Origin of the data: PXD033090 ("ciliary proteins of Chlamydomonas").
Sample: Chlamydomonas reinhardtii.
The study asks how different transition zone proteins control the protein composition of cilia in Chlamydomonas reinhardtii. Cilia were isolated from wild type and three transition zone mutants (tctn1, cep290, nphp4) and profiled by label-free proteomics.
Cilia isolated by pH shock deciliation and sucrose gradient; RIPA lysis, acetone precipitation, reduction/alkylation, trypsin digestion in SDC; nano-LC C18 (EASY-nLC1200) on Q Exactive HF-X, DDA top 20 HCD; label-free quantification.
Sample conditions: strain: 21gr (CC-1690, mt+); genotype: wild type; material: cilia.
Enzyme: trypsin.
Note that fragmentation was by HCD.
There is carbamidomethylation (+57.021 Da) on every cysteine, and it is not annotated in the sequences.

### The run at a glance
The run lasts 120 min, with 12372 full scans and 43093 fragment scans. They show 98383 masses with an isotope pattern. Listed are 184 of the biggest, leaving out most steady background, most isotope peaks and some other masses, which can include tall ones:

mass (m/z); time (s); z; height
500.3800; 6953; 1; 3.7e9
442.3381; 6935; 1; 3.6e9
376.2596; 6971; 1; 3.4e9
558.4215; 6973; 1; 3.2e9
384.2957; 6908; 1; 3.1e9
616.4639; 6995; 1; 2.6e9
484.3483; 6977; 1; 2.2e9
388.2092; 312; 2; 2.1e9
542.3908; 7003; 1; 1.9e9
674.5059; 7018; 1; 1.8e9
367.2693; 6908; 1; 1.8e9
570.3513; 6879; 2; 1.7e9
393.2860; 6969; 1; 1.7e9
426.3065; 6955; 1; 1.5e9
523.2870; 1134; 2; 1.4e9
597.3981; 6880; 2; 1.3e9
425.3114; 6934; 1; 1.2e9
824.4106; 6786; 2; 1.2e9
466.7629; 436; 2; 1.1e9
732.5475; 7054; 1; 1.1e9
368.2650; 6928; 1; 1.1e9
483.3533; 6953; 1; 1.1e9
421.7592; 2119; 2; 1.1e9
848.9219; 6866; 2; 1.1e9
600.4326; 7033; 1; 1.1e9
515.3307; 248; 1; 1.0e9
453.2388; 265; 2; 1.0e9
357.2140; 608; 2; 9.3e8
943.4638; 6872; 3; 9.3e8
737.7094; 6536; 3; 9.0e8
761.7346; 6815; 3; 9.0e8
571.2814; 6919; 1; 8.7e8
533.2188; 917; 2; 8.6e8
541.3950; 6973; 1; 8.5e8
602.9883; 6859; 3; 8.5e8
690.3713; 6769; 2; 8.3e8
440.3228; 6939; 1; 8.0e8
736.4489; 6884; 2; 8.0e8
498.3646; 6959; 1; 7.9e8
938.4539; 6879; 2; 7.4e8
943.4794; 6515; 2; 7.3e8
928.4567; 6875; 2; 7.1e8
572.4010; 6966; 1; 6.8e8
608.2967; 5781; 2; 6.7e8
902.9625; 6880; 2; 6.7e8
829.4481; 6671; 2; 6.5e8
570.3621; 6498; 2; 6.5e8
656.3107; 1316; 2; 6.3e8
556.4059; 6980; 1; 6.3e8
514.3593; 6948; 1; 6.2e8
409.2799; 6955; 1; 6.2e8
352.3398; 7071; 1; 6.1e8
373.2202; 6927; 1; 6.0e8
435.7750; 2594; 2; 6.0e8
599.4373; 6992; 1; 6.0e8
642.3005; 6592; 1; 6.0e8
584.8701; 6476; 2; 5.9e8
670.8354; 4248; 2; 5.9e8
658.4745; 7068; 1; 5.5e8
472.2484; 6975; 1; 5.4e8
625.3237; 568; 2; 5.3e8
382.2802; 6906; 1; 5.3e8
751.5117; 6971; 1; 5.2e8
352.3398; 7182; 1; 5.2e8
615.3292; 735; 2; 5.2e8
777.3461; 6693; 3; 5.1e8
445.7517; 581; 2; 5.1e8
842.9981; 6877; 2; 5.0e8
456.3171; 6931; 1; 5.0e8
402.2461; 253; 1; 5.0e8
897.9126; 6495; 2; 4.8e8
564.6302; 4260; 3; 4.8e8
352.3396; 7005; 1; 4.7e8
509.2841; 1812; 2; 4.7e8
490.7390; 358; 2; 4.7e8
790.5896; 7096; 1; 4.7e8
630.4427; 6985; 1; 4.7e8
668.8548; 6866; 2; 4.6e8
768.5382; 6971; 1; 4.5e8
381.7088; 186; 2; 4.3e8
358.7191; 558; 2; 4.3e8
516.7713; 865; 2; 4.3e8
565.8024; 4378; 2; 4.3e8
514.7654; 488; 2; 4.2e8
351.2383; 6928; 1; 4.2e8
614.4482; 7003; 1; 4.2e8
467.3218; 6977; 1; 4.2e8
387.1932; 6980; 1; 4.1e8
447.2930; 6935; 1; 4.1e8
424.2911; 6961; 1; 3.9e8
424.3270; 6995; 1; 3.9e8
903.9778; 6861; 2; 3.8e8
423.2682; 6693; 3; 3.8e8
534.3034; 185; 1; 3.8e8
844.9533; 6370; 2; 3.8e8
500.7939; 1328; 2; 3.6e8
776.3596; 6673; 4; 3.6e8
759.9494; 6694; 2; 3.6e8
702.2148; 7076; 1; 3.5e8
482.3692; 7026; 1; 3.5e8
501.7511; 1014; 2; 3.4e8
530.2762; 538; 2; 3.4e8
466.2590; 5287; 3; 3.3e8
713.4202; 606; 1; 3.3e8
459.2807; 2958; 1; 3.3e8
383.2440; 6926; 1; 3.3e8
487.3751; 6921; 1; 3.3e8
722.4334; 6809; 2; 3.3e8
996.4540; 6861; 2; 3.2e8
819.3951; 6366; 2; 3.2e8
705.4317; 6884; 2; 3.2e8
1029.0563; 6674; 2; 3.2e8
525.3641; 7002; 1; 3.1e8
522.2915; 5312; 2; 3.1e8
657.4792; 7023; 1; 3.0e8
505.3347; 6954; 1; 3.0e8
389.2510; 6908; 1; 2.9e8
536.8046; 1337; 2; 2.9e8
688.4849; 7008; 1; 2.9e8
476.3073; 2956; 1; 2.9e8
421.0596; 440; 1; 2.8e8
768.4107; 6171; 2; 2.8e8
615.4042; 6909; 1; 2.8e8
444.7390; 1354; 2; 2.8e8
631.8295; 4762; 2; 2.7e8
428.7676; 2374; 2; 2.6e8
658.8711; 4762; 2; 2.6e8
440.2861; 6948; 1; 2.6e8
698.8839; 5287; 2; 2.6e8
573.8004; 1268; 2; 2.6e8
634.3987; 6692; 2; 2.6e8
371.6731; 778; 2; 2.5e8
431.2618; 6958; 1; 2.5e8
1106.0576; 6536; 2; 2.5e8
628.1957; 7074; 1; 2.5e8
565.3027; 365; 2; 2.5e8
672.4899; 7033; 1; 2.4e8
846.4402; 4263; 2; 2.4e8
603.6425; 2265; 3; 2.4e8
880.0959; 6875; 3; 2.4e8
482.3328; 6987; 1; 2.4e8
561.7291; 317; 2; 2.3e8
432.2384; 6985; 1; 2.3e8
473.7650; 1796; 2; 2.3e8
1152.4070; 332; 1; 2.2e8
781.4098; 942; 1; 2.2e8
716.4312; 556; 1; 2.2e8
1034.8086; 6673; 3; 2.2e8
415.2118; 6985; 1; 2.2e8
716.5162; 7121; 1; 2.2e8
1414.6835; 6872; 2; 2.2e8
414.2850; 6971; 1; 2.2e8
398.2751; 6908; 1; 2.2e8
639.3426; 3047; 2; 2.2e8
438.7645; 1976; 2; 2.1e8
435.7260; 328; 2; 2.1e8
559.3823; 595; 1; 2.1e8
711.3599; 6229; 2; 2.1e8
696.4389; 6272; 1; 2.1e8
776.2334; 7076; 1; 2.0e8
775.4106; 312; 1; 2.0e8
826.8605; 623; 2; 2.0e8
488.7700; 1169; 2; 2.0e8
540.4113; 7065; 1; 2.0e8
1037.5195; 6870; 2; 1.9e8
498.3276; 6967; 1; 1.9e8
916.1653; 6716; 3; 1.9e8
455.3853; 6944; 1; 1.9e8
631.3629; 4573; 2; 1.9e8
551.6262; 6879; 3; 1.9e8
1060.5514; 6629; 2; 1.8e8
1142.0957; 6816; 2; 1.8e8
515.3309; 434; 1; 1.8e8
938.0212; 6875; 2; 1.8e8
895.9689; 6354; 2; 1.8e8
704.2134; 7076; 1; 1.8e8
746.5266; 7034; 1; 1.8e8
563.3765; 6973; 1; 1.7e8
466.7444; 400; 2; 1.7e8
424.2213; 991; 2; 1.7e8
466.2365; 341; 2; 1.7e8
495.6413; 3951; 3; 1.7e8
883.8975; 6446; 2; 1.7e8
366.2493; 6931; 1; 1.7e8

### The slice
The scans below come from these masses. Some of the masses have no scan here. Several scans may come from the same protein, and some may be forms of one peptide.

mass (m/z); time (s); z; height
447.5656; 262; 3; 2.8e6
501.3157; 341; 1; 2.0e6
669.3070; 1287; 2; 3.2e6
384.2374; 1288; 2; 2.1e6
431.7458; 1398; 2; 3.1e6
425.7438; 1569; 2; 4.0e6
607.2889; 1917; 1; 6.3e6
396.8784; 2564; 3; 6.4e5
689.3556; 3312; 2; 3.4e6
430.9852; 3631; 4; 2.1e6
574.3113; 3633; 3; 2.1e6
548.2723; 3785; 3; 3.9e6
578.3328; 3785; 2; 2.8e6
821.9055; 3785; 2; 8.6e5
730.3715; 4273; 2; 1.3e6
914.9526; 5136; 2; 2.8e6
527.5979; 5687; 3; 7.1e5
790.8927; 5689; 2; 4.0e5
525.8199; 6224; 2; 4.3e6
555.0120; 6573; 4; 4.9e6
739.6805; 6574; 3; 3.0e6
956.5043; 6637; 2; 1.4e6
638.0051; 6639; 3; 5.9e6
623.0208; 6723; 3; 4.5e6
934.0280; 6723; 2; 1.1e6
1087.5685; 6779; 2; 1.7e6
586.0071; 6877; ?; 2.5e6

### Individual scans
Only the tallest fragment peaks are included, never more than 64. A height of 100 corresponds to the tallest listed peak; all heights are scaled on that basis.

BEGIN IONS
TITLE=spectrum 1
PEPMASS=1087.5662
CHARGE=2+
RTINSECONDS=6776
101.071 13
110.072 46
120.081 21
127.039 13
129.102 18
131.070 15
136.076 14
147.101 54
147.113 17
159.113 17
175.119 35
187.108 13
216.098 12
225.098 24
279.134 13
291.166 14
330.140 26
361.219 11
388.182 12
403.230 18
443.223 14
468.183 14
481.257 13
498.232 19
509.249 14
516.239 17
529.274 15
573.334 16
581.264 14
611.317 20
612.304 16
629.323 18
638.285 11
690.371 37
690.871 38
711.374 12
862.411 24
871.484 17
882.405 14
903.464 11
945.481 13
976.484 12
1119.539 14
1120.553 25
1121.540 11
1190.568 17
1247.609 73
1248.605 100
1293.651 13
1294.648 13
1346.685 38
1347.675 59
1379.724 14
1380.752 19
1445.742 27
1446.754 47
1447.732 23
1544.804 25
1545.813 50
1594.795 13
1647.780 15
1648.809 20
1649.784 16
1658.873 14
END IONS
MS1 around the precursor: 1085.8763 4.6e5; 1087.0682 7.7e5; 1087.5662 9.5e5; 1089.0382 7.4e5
First choice: SVNSQIVVVGASECGLAVVER as its M+1 isotope [90%]
Source protein: Cilia- and flagella-associated protein 61 (CFAP61, A8IF44)
Fragment ions:
175.119,y1
403.230,y3
573.334,y5
903.464,y8
1119.539,y10
1190.568,y11
1247.609,y12
1346.685,y13
1445.742,y14
1544.804,y15
187.108,b2
388.182,b4
516.239,b5
629.323,b6
498.232,b5-18
611.317,b6-18
612.304,b6-17
711.374,b7-17
159.113,a2
216.098,internal GAS
330.140,internal NSQ
443.223,internal NSQI
101.071,immonium Q
1248.605,y12 isotope
1446.754,y14 isotope
1545.813,y15 isotope

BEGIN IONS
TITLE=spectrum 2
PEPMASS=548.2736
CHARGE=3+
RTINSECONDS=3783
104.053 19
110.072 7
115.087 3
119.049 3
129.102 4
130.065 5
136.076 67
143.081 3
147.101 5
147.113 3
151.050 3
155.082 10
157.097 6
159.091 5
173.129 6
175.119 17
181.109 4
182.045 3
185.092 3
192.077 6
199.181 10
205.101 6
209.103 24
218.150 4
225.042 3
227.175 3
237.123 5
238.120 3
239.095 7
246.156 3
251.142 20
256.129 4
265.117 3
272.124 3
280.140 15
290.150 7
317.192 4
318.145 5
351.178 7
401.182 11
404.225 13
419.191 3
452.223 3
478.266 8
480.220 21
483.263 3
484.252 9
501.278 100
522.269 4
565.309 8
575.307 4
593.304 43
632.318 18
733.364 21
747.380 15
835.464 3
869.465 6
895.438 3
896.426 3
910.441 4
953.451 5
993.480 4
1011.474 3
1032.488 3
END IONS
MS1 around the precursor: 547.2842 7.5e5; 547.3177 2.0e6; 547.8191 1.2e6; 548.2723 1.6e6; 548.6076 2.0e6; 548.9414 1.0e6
First choice: AHAAELPGYTMPSAAR [99%]
Source protein: Cilia- and flagella-associated protein 61 (CFAP61, A8IF44)
Fragment ions:
175.119,y1
246.156,y2
317.192,y3
404.225,y4
501.278,y5
251.142,y5^2+
632.318,y6
733.364,y7
896.426,y8
953.451,y9
209.103,b2
280.140,b3
351.178,b4
480.220,b5
593.304,b6
747.380,b8
910.441,b9
483.263,y5-18
484.252,y5-17
1032.488,y10-18
993.480,b10-18
181.109,a2
452.223,a5
565.309,a6
115.087,internal AA-28
143.081,internal AA
155.082,internal PG
157.097,internal PS-28
185.092,internal PS
237.123,internal YT-28
238.120,internal PSA-18
256.129,internal PSA
265.117,internal YT
272.124,internal AAE
318.145,internal PGY
419.191,internal PGYT
104.053,immonium M
110.072,immonium H
136.076,immonium Y

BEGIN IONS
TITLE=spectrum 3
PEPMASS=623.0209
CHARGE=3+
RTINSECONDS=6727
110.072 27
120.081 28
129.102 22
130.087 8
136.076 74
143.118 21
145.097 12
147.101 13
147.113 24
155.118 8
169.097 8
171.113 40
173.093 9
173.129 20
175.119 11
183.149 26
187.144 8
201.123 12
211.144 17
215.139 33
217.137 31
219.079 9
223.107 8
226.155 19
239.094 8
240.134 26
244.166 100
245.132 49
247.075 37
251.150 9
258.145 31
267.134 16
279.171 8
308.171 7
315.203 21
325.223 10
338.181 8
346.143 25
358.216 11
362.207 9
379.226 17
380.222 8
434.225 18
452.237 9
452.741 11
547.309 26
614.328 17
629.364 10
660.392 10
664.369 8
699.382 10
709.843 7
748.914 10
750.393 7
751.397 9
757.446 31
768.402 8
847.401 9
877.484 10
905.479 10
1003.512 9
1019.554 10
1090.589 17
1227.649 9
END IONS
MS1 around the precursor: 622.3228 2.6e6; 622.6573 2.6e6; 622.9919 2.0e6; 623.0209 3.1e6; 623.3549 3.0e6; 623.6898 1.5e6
First choice: LGSLVGLHANYLNSLAPK [99%]
Source protein: Cilia- and flagella-associated protein 61 (CFAP61, A8IF44)
Fragment ions:
147.113,y1
244.166,y2
315.203,y3
629.364,y6
1019.554,y9
1090.589,y10
1227.649,y11
614.328,y11^2+
699.382,y13^2+
748.914,y14^2+
877.484,y17^2+
171.113,b2
258.145,b3
129.102,y1-18
130.087,y1-17
226.155,y2-18
240.134,b3-18
143.118,a2
169.097,internal AP
173.129,internal SL-28
201.123,internal SL
251.150,internal LH
308.171,internal GLH
110.072,immonium H
136.076,immonium Y

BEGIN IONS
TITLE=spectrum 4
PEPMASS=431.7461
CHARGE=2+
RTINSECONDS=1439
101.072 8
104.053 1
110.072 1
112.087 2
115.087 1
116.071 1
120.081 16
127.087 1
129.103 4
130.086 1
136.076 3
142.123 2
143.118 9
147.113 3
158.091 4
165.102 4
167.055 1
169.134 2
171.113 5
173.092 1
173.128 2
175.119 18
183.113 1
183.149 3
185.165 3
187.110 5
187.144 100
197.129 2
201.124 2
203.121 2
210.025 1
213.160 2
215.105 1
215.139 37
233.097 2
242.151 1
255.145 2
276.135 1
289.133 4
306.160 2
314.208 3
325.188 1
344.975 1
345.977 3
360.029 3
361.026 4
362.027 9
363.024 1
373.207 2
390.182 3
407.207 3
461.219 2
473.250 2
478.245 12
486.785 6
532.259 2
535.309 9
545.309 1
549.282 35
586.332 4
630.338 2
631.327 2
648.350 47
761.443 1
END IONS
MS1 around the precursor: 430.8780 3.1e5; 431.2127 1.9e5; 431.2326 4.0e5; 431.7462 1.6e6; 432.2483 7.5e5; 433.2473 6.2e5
First choice: TLVAATMR [99%]
Source protein: Cilia- and flagella-associated protein 61 (CFAP61, A8IF44)
Fragment ions:
175.119,y1
306.160,y2
407.207,y3
478.245,y4
549.282,y5
648.350,y6
215.139,b2
314.208,b3
158.091,y1-17
289.133,y2-17
390.182,y3-17
461.219,y4-17
532.259,y5-17
630.338,y6-18
631.327,y6-17
197.129,b2-18
187.144,a2
143.118,internal VA-28
171.113,internal VA
173.092,internal AT
185.165,internal LV-28
213.160,internal LV
233.097,internal TM
242.151,internal VAA
104.053,immonium M
112.087,immonium R-17

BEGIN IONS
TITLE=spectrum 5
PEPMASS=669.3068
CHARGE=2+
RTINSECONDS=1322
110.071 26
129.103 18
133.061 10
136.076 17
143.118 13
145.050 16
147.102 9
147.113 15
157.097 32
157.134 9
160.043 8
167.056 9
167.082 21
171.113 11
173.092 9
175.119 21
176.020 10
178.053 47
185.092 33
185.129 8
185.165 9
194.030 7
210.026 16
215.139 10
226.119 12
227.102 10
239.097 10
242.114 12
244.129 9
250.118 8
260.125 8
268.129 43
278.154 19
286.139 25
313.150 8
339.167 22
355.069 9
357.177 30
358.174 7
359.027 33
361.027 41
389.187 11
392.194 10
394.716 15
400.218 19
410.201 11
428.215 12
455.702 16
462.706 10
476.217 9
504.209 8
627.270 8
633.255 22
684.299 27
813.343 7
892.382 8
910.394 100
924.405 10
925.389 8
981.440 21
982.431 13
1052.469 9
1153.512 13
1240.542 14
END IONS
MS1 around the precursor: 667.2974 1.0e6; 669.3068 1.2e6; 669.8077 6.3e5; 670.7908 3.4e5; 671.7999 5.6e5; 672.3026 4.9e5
First choice: PSTAAPEGGYEMK [99%]
Source protein: Cilia- and flagella-associated protein 61 (CFAP61, A8IF44)
Fragment ions:
147.113,y1
278.154,y2
627.270,y5
684.299,y6
813.343,y7
910.394,y8
455.702,y8^2+
981.440,y9
1052.469,y10
1153.512,y11
1240.542,y12
185.092,b2
286.139,b3
357.177,b4
428.215,b5
129.103,y1-18
389.187,y3-18
892.382,y8-18
167.082,b2-18
268.129,b3-18
339.167,b4-18
410.201,b5-18
157.097,a2
400.218,a5
173.092,internal TA
226.119,internal TAA-18
227.102,internal PE
242.114,internal STA-18
244.129,internal TAA
260.125,internal STA
504.209,internal PEGGY
136.076,immonium Y

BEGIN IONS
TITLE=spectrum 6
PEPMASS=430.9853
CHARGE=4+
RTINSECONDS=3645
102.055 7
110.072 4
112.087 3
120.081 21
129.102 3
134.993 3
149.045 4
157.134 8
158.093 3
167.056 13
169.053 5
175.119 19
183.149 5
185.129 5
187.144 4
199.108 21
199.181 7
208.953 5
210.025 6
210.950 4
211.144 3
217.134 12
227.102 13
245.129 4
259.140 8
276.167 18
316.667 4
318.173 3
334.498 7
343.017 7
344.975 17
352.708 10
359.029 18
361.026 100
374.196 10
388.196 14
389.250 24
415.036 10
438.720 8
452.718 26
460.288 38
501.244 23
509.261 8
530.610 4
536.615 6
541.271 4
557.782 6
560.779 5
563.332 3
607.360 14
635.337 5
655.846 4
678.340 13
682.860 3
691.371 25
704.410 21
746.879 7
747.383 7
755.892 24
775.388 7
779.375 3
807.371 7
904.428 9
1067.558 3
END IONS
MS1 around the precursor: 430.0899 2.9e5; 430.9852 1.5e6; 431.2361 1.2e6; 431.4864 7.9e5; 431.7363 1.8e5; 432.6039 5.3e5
First choice: LPEASRPHEPFALTR [99%]
Source protein: Cilia- and flagella-associated protein 61 (CFAP61, A8IF44)
Fragment ions:
175.119,y1
276.167,y2
389.250,y3
460.288,y4
607.360,y5
704.410,y6
352.708,y6^2+
1067.558,y9
655.846,y11^2+
691.371,y12^2+
755.892,y13^2+
536.615,y14^3+
211.144,b2
509.261,b9^2+
557.782,b10^2+
158.093,y1-17
259.140,y2-17
682.860,y12-17^2+
747.383,y13-17^2+
183.149,a2
541.271,internal PEASR
102.055,immonium E
110.072,immonium H
112.087,immonium R-17
120.081,immonium F

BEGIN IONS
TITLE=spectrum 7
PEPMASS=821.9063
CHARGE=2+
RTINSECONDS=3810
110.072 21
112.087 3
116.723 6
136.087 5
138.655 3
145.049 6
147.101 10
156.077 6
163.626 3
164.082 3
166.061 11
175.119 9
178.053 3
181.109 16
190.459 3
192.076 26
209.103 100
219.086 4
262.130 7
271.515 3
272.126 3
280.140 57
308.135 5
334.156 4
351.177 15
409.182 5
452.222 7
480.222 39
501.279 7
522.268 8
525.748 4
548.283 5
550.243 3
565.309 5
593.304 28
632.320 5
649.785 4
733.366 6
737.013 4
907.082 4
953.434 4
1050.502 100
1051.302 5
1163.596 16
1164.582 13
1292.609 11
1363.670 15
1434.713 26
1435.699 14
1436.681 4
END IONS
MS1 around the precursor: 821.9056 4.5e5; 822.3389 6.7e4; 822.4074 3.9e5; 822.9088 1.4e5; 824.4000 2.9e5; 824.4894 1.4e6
The same neutral mass as scan 2, in a different charge state and at about the same time. The peaks in common include that scan's b3, b4, b5, b6, y1, y5, y6 and y7.
First choice: AHAAELPGYTMPSAAR [99%]
Source protein: Cilia- and flagella-associated protein 61 (CFAP61, A8IF44)
Fragment ions:
175.119,y1
501.279,y5
632.320,y6
733.366,y7
1050.502,y10
525.748,y10^2+
1163.596,y11
1363.670,y13
1434.713,y14
209.103,b2
280.140,b3
351.177,b4
480.222,b5
593.304,b6
262.130,b3-18
181.109,a2
452.222,a5
565.309,a6
272.126,internal AAE
409.182,internal HAAE
110.072,immonium H
112.087,immonium R-17

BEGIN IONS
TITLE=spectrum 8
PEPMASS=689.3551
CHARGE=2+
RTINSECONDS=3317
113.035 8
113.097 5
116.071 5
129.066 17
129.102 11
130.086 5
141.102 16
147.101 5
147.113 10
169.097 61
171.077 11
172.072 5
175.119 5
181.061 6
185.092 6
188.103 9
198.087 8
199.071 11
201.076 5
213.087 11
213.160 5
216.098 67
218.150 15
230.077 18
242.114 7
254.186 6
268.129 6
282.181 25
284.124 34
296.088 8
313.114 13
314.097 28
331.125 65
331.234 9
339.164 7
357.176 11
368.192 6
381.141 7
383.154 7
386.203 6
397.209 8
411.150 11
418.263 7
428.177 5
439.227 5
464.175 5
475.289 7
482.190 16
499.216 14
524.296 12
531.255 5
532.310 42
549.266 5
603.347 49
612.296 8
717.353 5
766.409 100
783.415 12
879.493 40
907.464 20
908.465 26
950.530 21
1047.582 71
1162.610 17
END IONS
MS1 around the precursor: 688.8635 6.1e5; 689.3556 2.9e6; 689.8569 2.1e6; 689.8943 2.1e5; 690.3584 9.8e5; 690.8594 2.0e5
First choice: TNDPAIYAGGSLAK [99%]
Source protein: Cilia- and flagella-associated protein 61 (CFAP61, A8IF44)
Fragment ions:
147.113,y1
218.150,y2
331.234,y3
418.263,y4
475.289,y5
532.310,y6
603.347,y7
766.409,y8
879.493,y9
950.530,y10
1047.582,y11
524.296,y11^2+
1162.610,y12
216.098,b2
331.125,b3
428.177,b4
499.216,b5
612.296,b6
129.102,y1-18
130.086,y1-17
198.087,b2-18
199.071,b2-17
313.114,b3-18
314.097,b3-17
411.150,b4-17
482.190,b5-17
188.103,a2
129.066,internal AG
141.102,internal PA-28
169.097,internal PA
185.092,internal DP-28
213.087,internal DP
230.077,internal ND
282.181,internal PAI
284.124,internal DPA
397.209,internal DPAI

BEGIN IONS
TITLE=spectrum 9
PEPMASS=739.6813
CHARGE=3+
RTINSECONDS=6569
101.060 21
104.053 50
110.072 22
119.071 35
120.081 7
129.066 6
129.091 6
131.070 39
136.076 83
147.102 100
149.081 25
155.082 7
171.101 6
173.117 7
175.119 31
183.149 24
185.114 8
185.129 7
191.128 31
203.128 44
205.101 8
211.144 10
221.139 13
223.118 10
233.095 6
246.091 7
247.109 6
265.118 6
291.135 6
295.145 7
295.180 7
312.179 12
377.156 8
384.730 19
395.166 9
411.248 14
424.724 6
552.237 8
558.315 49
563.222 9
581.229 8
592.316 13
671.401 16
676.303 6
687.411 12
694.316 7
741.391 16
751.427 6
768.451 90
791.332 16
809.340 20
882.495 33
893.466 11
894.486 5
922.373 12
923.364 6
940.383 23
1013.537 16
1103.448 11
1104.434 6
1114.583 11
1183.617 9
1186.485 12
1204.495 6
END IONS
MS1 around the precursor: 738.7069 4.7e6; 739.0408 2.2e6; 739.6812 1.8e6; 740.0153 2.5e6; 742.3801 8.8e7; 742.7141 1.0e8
First choice: EQHGEIDMYTMNPIFVHR [99%]
Source protein: Cilia- and flagella-associated protein 61 (CFAP61, A8IF44)
Fragment ions:
175.119,y1
312.179,y2
411.248,y3
558.315,y4
671.401,y5
768.451,y6
384.730,y6^2+
882.495,y7
1013.537,y8
1114.583,y9
395.166,b3
581.229,b5
694.316,b6
809.340,b7
940.383,b8
1103.448,b9
1204.495,b10
751.427,y6-17
377.156,b3-18
563.222,b5-18
676.303,b6-18
791.332,b7-18
922.373,b8-18
923.364,b8-17
1186.485,b10-18
183.149,internal PI-28
205.101,internal TM-28
211.144,internal PI
233.095,internal TM
246.091,internal MN
247.109,internal YT-18
265.118,internal YT
104.053,immonium M
110.072,immonium H
120.081,immonium F
136.076,immonium Y

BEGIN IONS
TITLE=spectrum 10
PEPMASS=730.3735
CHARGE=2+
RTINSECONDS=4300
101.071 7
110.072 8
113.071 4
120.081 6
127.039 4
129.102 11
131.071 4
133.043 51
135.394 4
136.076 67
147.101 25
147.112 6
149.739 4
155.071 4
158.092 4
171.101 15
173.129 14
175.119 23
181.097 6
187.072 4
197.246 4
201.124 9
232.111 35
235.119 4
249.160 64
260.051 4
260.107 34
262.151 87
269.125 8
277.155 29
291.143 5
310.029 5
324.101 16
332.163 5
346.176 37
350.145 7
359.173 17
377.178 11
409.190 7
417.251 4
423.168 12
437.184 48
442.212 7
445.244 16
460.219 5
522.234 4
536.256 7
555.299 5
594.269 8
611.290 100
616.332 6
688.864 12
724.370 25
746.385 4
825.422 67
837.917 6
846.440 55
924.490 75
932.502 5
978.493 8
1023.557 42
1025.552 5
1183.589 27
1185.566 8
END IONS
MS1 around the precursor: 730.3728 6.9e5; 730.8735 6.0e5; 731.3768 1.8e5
First choice: LYCVVTLPHDSR [99%]
Source protein: Cilia- and flagella-associated protein 61 (CFAP61, A8IF44)
Fragment ions:
175.119,y1
262.151,y2
377.178,y3
611.290,y5
724.370,y6
825.422,y7
924.490,y8
1023.557,y9
1183.589,y10
277.155,b2
437.184,b3
536.256,b4
158.092,y1-17
594.269,y5-17
249.160,a2
409.190,a3
173.129,internal VT-28
201.124,internal VT
232.111,internal CV-28
235.119,internal PH
260.107,internal CV
324.101,internal YC
350.145,internal PHD
359.173,internal CVV
423.168,internal YCV
460.219,internal CVVT
110.072,immonium H
133.043,immonium C(cam)
136.076,immonium Y

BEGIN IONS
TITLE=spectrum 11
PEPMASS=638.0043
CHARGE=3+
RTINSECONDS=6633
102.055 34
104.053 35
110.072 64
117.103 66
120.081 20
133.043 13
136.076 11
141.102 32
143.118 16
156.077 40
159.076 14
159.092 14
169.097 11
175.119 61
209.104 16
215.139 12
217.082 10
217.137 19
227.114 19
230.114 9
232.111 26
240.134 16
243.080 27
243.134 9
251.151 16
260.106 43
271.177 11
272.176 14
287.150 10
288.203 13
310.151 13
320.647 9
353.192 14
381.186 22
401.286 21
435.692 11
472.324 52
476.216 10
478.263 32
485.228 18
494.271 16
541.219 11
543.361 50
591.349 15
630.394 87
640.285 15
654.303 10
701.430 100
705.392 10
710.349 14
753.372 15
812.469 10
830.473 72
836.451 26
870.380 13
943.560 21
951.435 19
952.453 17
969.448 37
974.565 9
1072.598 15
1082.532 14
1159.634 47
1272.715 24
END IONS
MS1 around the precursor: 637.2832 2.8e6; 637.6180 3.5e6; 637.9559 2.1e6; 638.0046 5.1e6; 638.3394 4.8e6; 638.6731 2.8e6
First choice: VCATAHLSEIEASAALLR [99%]
Source protein: Cilia- and flagella-associated protein 61 (CFAP61, A8IF44)
Fragment ions:
175.119,y1
288.203,y2
401.286,y3
472.324,y4
543.361,y5
630.394,y6
701.430,y7
830.473,y8
943.560,y9
1072.598,y10
1159.634,y11
1272.715,y12
705.392,y13^2+
260.106,b2
640.285,b6
320.647,b6^2+
753.372,b7
969.448,b9
485.228,b9^2+
1082.532,b10
271.177,y2-17
812.469,y8-18
951.435,b9-18
476.216,b9-18^2+
232.111,a2
159.076,internal AS
209.104,internal AH
215.139,internal EI-28
217.082,internal SE
230.114,internal ASA
243.134,internal EI
251.151,internal HL
310.151,internal TAH
381.186,internal ATAH
102.055,immonium E
110.072,immonium H
133.043,immonium C(cam)

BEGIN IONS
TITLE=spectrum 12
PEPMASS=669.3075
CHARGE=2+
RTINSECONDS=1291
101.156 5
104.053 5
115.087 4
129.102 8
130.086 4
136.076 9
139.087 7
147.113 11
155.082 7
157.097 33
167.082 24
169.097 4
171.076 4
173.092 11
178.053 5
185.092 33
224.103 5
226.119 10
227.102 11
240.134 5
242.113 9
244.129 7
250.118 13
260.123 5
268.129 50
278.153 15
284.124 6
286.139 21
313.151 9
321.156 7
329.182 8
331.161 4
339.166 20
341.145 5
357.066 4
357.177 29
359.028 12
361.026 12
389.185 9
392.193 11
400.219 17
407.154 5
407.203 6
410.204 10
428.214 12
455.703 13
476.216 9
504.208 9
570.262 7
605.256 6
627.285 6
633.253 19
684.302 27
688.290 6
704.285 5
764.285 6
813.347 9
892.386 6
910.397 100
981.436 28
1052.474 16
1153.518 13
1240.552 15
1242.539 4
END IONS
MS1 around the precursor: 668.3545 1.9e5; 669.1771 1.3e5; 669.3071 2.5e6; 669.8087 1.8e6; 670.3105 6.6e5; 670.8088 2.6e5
The same precursor as scan 5. Recurring here: that scan's y6, y7, y8, y8^2+, y9, y10, y11 and y12.
First choice: PSTAAPEGGYEMK [99%]
Source protein: Cilia- and flagella-associated protein 61 (CFAP61, A8IF44)
Fragment ions:
147.113,y1
278.153,y2
570.262,y4
627.285,y5
684.302,y6
813.347,y7
910.397,y8
455.703,y8^2+
981.436,y9
1052.474,y10
1153.518,y11
1240.552,y12
185.092,b2
286.139,b3
357.177,b4
428.214,b5
129.102,y1-18
130.086,y1-17
389.185,y3-18
892.386,y8-18
167.082,b2-18
268.129,b3-18
339.166,b4-18
410.204,b5-18
157.097,a2
329.182,a4
400.219,a5
155.082,internal TA-18
169.097,internal AP
173.092,internal TA
226.119,internal TAA-18
227.102,internal PE
240.134,internal AAP
242.113,internal STA-18
244.129,internal TAA
260.123,internal STA
284.124,internal PEG
331.161,internal STAA
341.145,internal PEGG
407.154,internal EGGY
504.208,internal PEGGY
633.253,internal PEGGYE
104.053,immonium M
136.076,immonium Y

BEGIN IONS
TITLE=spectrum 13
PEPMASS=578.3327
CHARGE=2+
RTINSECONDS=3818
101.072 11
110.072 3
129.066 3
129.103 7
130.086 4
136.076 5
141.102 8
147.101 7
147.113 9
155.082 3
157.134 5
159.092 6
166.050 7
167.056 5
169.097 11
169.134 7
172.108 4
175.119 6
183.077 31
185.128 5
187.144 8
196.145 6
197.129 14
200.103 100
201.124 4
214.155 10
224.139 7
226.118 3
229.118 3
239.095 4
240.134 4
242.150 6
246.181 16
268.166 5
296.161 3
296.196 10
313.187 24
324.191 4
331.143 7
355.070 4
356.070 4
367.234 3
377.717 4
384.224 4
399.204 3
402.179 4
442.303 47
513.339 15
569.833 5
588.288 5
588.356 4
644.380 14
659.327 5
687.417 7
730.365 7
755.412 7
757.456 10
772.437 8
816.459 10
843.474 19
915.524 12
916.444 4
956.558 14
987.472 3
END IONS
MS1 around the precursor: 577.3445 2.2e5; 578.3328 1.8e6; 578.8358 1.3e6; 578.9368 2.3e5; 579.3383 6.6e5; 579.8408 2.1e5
First choice: AQLAQMAPVVK [99%]
Source protein: GPR1/FUN34/yaaH family protein (CHLRE_17g702900v5, A0A2K3CP17)
Fragment ions:
147.113,y1
246.181,y2
442.303,y4
513.339,y5
644.380,y6
772.437,y7
843.474,y8
956.558,y9
200.103,b2
313.187,b3
384.224,b4
129.103,y1-18
130.086,y1-17
755.412,y7-17
183.077,b2-17
296.161,b3-17
172.108,a2
141.102,internal AP-28
157.134,internal LA-28
169.097,internal AP
169.134,internal PV-28
185.128,internal LA
197.129,internal PV
214.155,internal QL-28
242.150,internal QL
268.166,internal APV
296.196,internal PVV
331.143,internal AQM
367.234,internal APVV
399.204,internal MAPV
402.179,internal AQMA
101.072,immonium Q

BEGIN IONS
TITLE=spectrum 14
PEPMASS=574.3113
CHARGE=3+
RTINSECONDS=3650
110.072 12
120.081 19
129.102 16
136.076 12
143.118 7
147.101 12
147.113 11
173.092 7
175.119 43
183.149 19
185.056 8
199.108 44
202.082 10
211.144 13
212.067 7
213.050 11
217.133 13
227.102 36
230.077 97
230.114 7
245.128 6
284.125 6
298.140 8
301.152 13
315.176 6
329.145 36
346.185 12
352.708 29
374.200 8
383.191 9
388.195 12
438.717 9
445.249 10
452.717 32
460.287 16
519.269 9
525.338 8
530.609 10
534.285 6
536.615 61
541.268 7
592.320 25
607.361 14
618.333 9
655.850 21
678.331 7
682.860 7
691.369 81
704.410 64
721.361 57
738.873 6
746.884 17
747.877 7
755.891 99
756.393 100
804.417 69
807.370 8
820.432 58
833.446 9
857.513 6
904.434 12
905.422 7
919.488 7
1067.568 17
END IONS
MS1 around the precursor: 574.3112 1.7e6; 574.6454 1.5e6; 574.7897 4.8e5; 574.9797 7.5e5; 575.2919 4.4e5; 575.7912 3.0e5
The same neutral mass as scan 6, in a different charge state and at about the same time. Recurring here: that scan's y5, y6, y6^2+, y9, y11^2+, y12^2+, y13^2+ and y14^3+.
First choice: LPEASRPHEPFALTR [99%]
Source protein: Cilia- and flagella-associated protein 61 (CFAP61, A8IF44)
Fragment ions:
175.119,y1
460.287,y4
607.361,y5
704.410,y6
352.708,y6^2+
833.446,y7
1067.568,y9
534.285,y9^2+
655.850,y11^2+
691.369,y12^2+
755.891,y13^2+
804.417,y14^2+
536.615,y14^3+
211.144,b2
682.860,y12-17^2+
746.884,y13-18^2+
183.149,a2
298.140,internal PEA
315.176,internal ASR
110.072,immonium H
120.081,immonium F
756.393,y13^2+ isotope
Further peaks fit a co-eluting peptide: DNVVEFVGNR, 2+, precursor 574.79. Ions: b2 230.077, b3 329.145, y3 346.185, y4 445.249, y5 592.320, y6 721.361, y7 820.432

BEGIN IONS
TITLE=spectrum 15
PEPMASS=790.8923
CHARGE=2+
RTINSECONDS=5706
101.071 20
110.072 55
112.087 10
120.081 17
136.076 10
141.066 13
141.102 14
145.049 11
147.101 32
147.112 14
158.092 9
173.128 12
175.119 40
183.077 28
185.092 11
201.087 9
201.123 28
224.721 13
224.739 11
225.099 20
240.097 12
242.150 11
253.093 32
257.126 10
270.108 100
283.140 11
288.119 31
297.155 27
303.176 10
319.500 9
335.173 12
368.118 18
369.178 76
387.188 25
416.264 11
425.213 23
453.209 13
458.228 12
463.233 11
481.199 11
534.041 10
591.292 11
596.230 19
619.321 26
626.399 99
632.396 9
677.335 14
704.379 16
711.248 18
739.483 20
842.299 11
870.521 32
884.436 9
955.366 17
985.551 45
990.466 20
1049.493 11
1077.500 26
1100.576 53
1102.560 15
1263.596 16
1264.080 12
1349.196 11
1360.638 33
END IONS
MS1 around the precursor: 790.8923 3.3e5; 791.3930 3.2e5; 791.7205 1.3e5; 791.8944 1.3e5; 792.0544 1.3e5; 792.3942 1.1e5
First choice: VEDHDDMLPILQR [99%]
Source protein: Cilia- and flagella-associated protein 61 (CFAP61, A8IF44)
Fragment ions:
175.119,y1
303.176,y2
416.264,y3
626.399,y5
739.483,y6
870.521,y7
985.551,y8
1100.576,y9
619.321,y10^2+
481.199,b4
596.230,b5
711.248,b6
842.299,b7
158.092,y1-17
201.123,a2
453.209,a4
368.118,internal DHD
101.071,immonium Q
110.072,immonium H
112.087,immonium R-17

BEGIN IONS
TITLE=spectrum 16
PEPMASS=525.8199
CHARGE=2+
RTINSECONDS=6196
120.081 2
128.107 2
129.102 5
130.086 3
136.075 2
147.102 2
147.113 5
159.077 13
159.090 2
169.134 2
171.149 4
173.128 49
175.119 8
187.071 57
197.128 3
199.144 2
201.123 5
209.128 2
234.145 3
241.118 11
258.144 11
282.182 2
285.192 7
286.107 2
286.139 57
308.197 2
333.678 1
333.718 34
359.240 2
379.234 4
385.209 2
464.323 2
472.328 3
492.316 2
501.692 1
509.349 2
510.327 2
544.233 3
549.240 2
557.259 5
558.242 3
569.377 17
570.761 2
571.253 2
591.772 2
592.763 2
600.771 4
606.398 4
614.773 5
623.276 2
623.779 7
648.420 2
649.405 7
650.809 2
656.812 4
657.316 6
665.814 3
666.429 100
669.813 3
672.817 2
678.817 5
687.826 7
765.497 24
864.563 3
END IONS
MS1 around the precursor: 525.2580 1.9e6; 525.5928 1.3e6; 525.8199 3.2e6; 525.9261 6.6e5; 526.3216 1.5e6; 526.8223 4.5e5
First choice: DAVVPPLAIR [99%]
Source protein: Cilia- and flagella-associated protein 61 (CFAP61, A8IF44)
Fragment ions:
175.119,y1
359.240,y3
472.328,y4
569.377,y5
285.192,y5^2+
666.429,y6
333.718,y6^2+
765.497,y7
864.563,y8
187.071,b2
286.139,b3
385.209,b4
649.405,y6-17
159.077,a2
258.144,a3
169.134,internal VP-28
171.149,internal VV-28
197.128,internal VP
199.144,internal VV
282.182,internal PLA
308.197,internal PPL
379.234,internal PPLA
492.316,internal PPLAI

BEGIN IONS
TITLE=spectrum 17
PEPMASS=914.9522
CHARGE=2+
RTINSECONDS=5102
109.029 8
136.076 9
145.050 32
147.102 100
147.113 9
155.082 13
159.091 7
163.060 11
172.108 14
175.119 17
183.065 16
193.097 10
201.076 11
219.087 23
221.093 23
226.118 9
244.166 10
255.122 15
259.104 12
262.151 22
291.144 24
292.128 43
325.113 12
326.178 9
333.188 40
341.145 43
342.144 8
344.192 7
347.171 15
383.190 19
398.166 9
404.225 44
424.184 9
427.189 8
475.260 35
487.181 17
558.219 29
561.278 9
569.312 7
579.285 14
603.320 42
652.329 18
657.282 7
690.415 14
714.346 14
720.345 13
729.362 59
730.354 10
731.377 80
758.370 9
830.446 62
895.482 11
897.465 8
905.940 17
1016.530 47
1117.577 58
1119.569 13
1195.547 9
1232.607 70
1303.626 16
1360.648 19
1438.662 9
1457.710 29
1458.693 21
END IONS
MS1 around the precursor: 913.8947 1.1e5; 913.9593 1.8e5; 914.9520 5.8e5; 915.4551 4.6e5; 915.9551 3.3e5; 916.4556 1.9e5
First choice: LGSGGPGADTWVQQAAASR [99%]
Source protein: Cilia- and flagella-associated protein 61 (CFAP61, A8IF44)
Fragment ions:
175.119,y1
262.151,y2
333.188,y3
404.225,y4
475.260,y5
603.320,y6
731.377,y7
830.446,y8
1016.530,y9
1117.577,y10
1232.607,y11
1303.626,y12
652.329,y12^2+
1360.648,y13
1457.710,y14
729.362,y14^2+
714.346,y7-17
720.345,y14-18^2+
579.285,b8-18
905.940,precursor-18^2+
155.082,internal GP
226.118,internal PGA
259.104,internal GSGG
341.145,internal PGAD
159.091,immonium W

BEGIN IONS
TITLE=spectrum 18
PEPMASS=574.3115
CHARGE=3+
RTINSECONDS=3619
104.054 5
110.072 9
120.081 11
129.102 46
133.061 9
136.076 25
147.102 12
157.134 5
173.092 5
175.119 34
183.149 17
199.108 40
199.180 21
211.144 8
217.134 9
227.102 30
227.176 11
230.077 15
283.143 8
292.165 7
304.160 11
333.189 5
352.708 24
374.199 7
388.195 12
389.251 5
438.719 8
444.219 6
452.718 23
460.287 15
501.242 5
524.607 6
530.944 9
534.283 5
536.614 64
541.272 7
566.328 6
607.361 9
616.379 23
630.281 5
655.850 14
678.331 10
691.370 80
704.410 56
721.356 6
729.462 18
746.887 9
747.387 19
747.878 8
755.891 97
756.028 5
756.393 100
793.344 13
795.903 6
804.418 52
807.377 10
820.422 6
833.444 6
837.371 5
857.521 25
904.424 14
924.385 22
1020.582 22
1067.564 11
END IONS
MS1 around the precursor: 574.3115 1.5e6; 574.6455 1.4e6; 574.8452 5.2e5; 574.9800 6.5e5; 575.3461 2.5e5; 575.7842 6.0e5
Same neutral mass as scan 6, in a different charge state and at about the same time. The peaks in common include that scan's y5, y6, y6^2+, y9, y11^2+, y12^2+, y13^2+ and y14^3+.
First choice: LPEASRPHEPFALTR [99%]
Source protein: Cilia- and flagella-associated protein 61 (CFAP61, A8IF44)
Fragment ions:
175.119,y1
389.251,y3
460.287,y4
607.361,y5
704.410,y6
352.708,y6^2+
833.444,y7
1067.564,y9
534.283,y9^2+
655.850,y11^2+
691.370,y12^2+
755.891,y13^2+
804.418,y14^2+
536.614,y14^3+
211.144,b2
746.887,y13-18^2+
795.903,y14-17^2+
183.149,a2
199.108,internal PE-28
227.102,internal PE
444.219,internal EASR
541.272,internal PEASR
110.072,immonium H
120.081,immonium F
756.393,y13^2+ isotope

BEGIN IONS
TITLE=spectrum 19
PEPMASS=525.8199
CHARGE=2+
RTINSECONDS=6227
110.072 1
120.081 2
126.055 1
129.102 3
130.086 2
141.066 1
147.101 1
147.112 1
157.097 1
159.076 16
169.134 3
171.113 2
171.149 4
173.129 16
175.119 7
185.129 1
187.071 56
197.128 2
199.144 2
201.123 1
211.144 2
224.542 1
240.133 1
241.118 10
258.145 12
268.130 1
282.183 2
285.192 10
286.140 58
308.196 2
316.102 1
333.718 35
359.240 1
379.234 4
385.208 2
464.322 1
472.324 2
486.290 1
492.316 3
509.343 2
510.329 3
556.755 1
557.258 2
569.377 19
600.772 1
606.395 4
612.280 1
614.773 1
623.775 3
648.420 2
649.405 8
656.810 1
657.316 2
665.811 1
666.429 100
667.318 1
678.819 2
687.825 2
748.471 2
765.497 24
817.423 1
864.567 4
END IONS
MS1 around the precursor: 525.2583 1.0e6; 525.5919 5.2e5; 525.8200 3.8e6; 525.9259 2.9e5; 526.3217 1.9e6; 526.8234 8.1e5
Same precursor as scan 16. Recurring here: scan 16's y3, y4, y5, y5^2+, y6, y6^2+, y7 and y8.
First choice: DAVVPPLAIR [99%]
Source protein: Cilia- and flagella-associated protein 61 (CFAP61, A8IF44)
Fragment ions:
175.119,y1
359.240,y3
472.324,y4
569.377,y5
285.192,y5^2+
666.429,y6
333.718,y6^2+
765.497,y7
864.567,y8
187.071,b2
286.140,b3
385.208,b4
649.405,y6-17
748.471,y7-17
268.130,b3-18
159.076,a2
258.145,a3
169.134,internal VP-28
171.113,internal AV
171.149,internal VV-28
185.129,internal LA
197.128,internal VP
199.144,internal VV
211.144,internal PL
282.183,internal PLA
308.196,internal PPL
379.234,internal PPLA
492.316,internal PPLAI

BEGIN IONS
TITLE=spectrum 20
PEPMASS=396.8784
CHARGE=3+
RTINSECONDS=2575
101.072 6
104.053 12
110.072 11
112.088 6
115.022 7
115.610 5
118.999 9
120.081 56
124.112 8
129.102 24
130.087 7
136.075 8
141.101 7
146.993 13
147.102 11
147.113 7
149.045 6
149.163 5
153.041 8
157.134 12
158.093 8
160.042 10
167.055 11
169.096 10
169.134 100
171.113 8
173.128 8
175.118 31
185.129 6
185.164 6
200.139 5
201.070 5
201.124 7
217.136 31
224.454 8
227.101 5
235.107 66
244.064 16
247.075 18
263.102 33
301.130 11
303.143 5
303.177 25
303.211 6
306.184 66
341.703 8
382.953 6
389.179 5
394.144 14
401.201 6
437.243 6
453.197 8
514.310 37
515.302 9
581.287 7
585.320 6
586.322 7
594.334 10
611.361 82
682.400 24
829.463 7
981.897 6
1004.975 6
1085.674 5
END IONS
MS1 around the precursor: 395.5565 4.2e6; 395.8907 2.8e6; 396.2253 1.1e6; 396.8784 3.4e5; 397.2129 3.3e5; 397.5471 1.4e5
First choice: LMDFAPPNKR [99%]
Source protein: Uncharacterized protein (CHLRE_06g298350v5, A8IP37)
Fragment ions:
175.118,y1
303.211,y2
514.310,y4
611.361,y5
306.184,y5^2+
682.400,y6
341.703,y6^2+
829.463,y7
158.093,y1-17
594.334,y5-17
217.136,a2
394.144,internal MDF
104.053,immonium M
112.088,immonium R-17
120.081,immonium F

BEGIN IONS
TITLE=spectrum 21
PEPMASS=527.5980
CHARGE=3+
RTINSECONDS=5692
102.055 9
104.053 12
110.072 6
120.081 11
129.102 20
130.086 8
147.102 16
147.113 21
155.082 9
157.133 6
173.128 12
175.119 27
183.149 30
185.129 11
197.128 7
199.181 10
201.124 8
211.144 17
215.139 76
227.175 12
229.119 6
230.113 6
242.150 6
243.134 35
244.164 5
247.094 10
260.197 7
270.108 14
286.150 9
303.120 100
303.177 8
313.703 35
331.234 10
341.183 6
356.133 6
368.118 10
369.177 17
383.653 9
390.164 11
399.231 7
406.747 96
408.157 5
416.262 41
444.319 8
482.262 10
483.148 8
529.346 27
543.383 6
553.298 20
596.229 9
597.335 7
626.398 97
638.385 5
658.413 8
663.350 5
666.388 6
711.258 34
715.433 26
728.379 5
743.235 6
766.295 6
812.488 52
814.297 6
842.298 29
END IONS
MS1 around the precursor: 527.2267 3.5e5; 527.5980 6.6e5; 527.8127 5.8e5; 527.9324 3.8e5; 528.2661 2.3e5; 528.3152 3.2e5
Same neutral mass as scan 15, at another charge and at about the same time. Shared peaks include that scan's b5, b6, b7, y1, y2, y3 and y5.
First choice: VEDHDDMLPILQR [99%]
Source protein: Cilia- and flagella-associated protein 61 (CFAP61, A8IF44)
Fragment ions:
175.119,y1
303.177,y2
416.262,y3
529.346,y4
626.398,y5
313.703,y5^2+
229.119,b2
596.229,b5
711.258,b6
356.133,b6^2+
842.298,b7
286.150,y2-17
399.231,y3-17
201.124,a2
368.118,internal DHD
483.148,internal DHDD
102.055,immonium E
104.053,immonium M
110.072,immonium H
Further peaks fit a co-eluting peptide: LEPGDVIALK, 2+, precursor 527.81. Ions: y1 147.113, b2 243.134, y2 260.197, y3 331.234, y4 444.319, y5 543.383, y6 658.413, y7 715.433, y8 812.488

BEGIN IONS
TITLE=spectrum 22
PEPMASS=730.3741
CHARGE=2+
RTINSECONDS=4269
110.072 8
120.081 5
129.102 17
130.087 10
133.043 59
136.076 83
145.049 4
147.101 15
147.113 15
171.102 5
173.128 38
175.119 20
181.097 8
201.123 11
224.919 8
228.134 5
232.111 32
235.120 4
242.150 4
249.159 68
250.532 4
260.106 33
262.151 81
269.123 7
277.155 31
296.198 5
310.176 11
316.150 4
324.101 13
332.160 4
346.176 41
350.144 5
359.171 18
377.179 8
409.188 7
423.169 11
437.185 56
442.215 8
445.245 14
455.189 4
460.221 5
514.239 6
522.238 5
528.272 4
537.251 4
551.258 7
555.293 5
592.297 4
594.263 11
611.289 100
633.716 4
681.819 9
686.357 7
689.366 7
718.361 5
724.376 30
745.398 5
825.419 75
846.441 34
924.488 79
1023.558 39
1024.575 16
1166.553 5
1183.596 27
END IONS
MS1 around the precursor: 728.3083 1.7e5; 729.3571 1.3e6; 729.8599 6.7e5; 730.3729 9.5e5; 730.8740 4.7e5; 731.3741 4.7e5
The same precursor as scan 10. Recurring here: that scan's y2, y3, y5, y6, y7, y8, y9 and y10.
First choice: LYCVVTLPHDSR [99%]
Source protein: Cilia- and flagella-associated protein 61 (CFAP61, A8IF44)
Fragment ions:
175.119,y1
262.151,y2
377.179,y3
514.239,y4
611.289,y5
724.376,y6
825.419,y7
924.488,y8
1023.558,y9
1183.596,y10
592.297,y10^2+
277.155,b2
437.185,b3
359.171,y3-18
594.263,y5-17
1166.553,y10-17
718.361,b6-18
249.159,a2
409.188,a3
173.128,internal VT-28
201.123,internal VT
232.111,internal CV-28
235.120,internal PH
260.106,internal CV
324.101,internal YC
350.144,internal PHD
423.169,internal YCV
460.221,internal CVVT
522.238,internal YCVV
110.072,immonium H
133.043,immonium C(cam)
136.076,immonium Y

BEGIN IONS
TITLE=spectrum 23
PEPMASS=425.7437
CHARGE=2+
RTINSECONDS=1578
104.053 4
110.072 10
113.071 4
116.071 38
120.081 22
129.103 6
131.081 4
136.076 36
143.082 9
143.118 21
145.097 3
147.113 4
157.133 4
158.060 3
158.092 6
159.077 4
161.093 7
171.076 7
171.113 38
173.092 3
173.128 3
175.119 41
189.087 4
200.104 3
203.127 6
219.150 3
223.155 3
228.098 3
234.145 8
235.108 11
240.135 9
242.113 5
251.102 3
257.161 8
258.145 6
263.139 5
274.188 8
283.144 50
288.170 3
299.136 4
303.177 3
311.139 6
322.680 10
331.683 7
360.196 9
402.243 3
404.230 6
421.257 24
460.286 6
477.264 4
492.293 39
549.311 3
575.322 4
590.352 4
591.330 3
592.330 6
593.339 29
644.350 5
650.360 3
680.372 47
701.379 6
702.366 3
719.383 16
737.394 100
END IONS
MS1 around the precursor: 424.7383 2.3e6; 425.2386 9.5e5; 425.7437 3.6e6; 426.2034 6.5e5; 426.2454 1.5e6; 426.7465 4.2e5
First choice: LGSTAFVR [99%]
Source protein: Cilia- and flagella-associated protein 61 (CFAP61, A8IF44)
Fragment ions:
175.119,y1
274.188,y2
421.257,y3
492.293,y4
593.339,y5
680.372,y6
737.394,y7
171.113,b2
258.145,b3
158.092,y1-17
257.161,y2-17
404.230,y3-17
288.170,y5-18^2+
331.683,y6-18^2+
719.383,y7-18
360.196,y7-18^2+
240.135,b3-18
143.118,a2
145.097,internal TA-28
161.093,internal ST-28
171.076,internal ST-18
173.092,internal TA
189.087,internal ST
120.081,immonium F

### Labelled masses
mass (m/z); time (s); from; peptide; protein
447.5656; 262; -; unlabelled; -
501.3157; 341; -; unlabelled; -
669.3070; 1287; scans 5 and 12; PSTAAPEGGYEMK; CFAP61
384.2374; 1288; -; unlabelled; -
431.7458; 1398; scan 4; TLVAATMR; CFAP61
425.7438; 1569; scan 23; LGSTAFVR; CFAP61
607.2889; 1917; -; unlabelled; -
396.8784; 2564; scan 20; LMDFAPPNKR; Uncharacterized protein (A8IP37)
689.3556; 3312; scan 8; TNDPAIYAGGSLAK; CFAP61
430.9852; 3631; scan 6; LPEASRPHEPFALTR; CFAP61
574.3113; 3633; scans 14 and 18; LPEASRPHEPFALTR; CFAP61
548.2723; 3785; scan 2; AHAAELPGYTMPSAAR; CFAP61
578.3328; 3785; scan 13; AQLAQMAPVVK; GPR1/FUN34/yaaH family protein (A0A2K3CP17)
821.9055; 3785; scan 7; AHAAELPGYTMPSAAR; CFAP61
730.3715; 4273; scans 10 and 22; LYCVVTLPHDSR; CFAP61
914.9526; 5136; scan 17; LGSGGPGADTWVQQAAASR; CFAP61
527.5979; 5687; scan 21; VEDHDDMLPILQR; CFAP61
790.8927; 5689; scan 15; VEDHDDMLPILQR; CFAP61
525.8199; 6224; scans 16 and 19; DAVVPPLAIR; CFAP61
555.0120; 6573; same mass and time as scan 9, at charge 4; EQHGEIDMYTMNPIFVHR; CFAP61
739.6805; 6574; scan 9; EQHGEIDMYTMNPIFVHR; CFAP61
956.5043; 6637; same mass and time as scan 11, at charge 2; VCATAHLSEIEASAALLR; CFAP61
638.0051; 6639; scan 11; VCATAHLSEIEASAALLR; CFAP61
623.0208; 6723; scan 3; LGSLVGLHANYLNSLAPK; CFAP61
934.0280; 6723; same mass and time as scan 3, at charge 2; LGSLVGLHANYLNSLAPK; CFAP61
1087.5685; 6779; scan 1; SVNSQIVVVGASECGLAVVER as its M+1 isotope; CFAP61
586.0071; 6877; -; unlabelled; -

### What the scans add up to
- Scans 1, 2, 3, 4, 5, 6, 7, 8, 9, 10, 11, 12, 14, 15, 16, 17, 18, 19, 21, 22 and 23: 14 peptides of Cilia- and flagella-associated protein 61 (CFAP61, A8IF44). These scans cover residues 65-83, 86-111, 161-170, 174-186, 197-211, 425-436, 552-569, 572-579, 638-658, 908-921, 999-1011, 1045-1062 and 1131-1146 of its 1147 residues.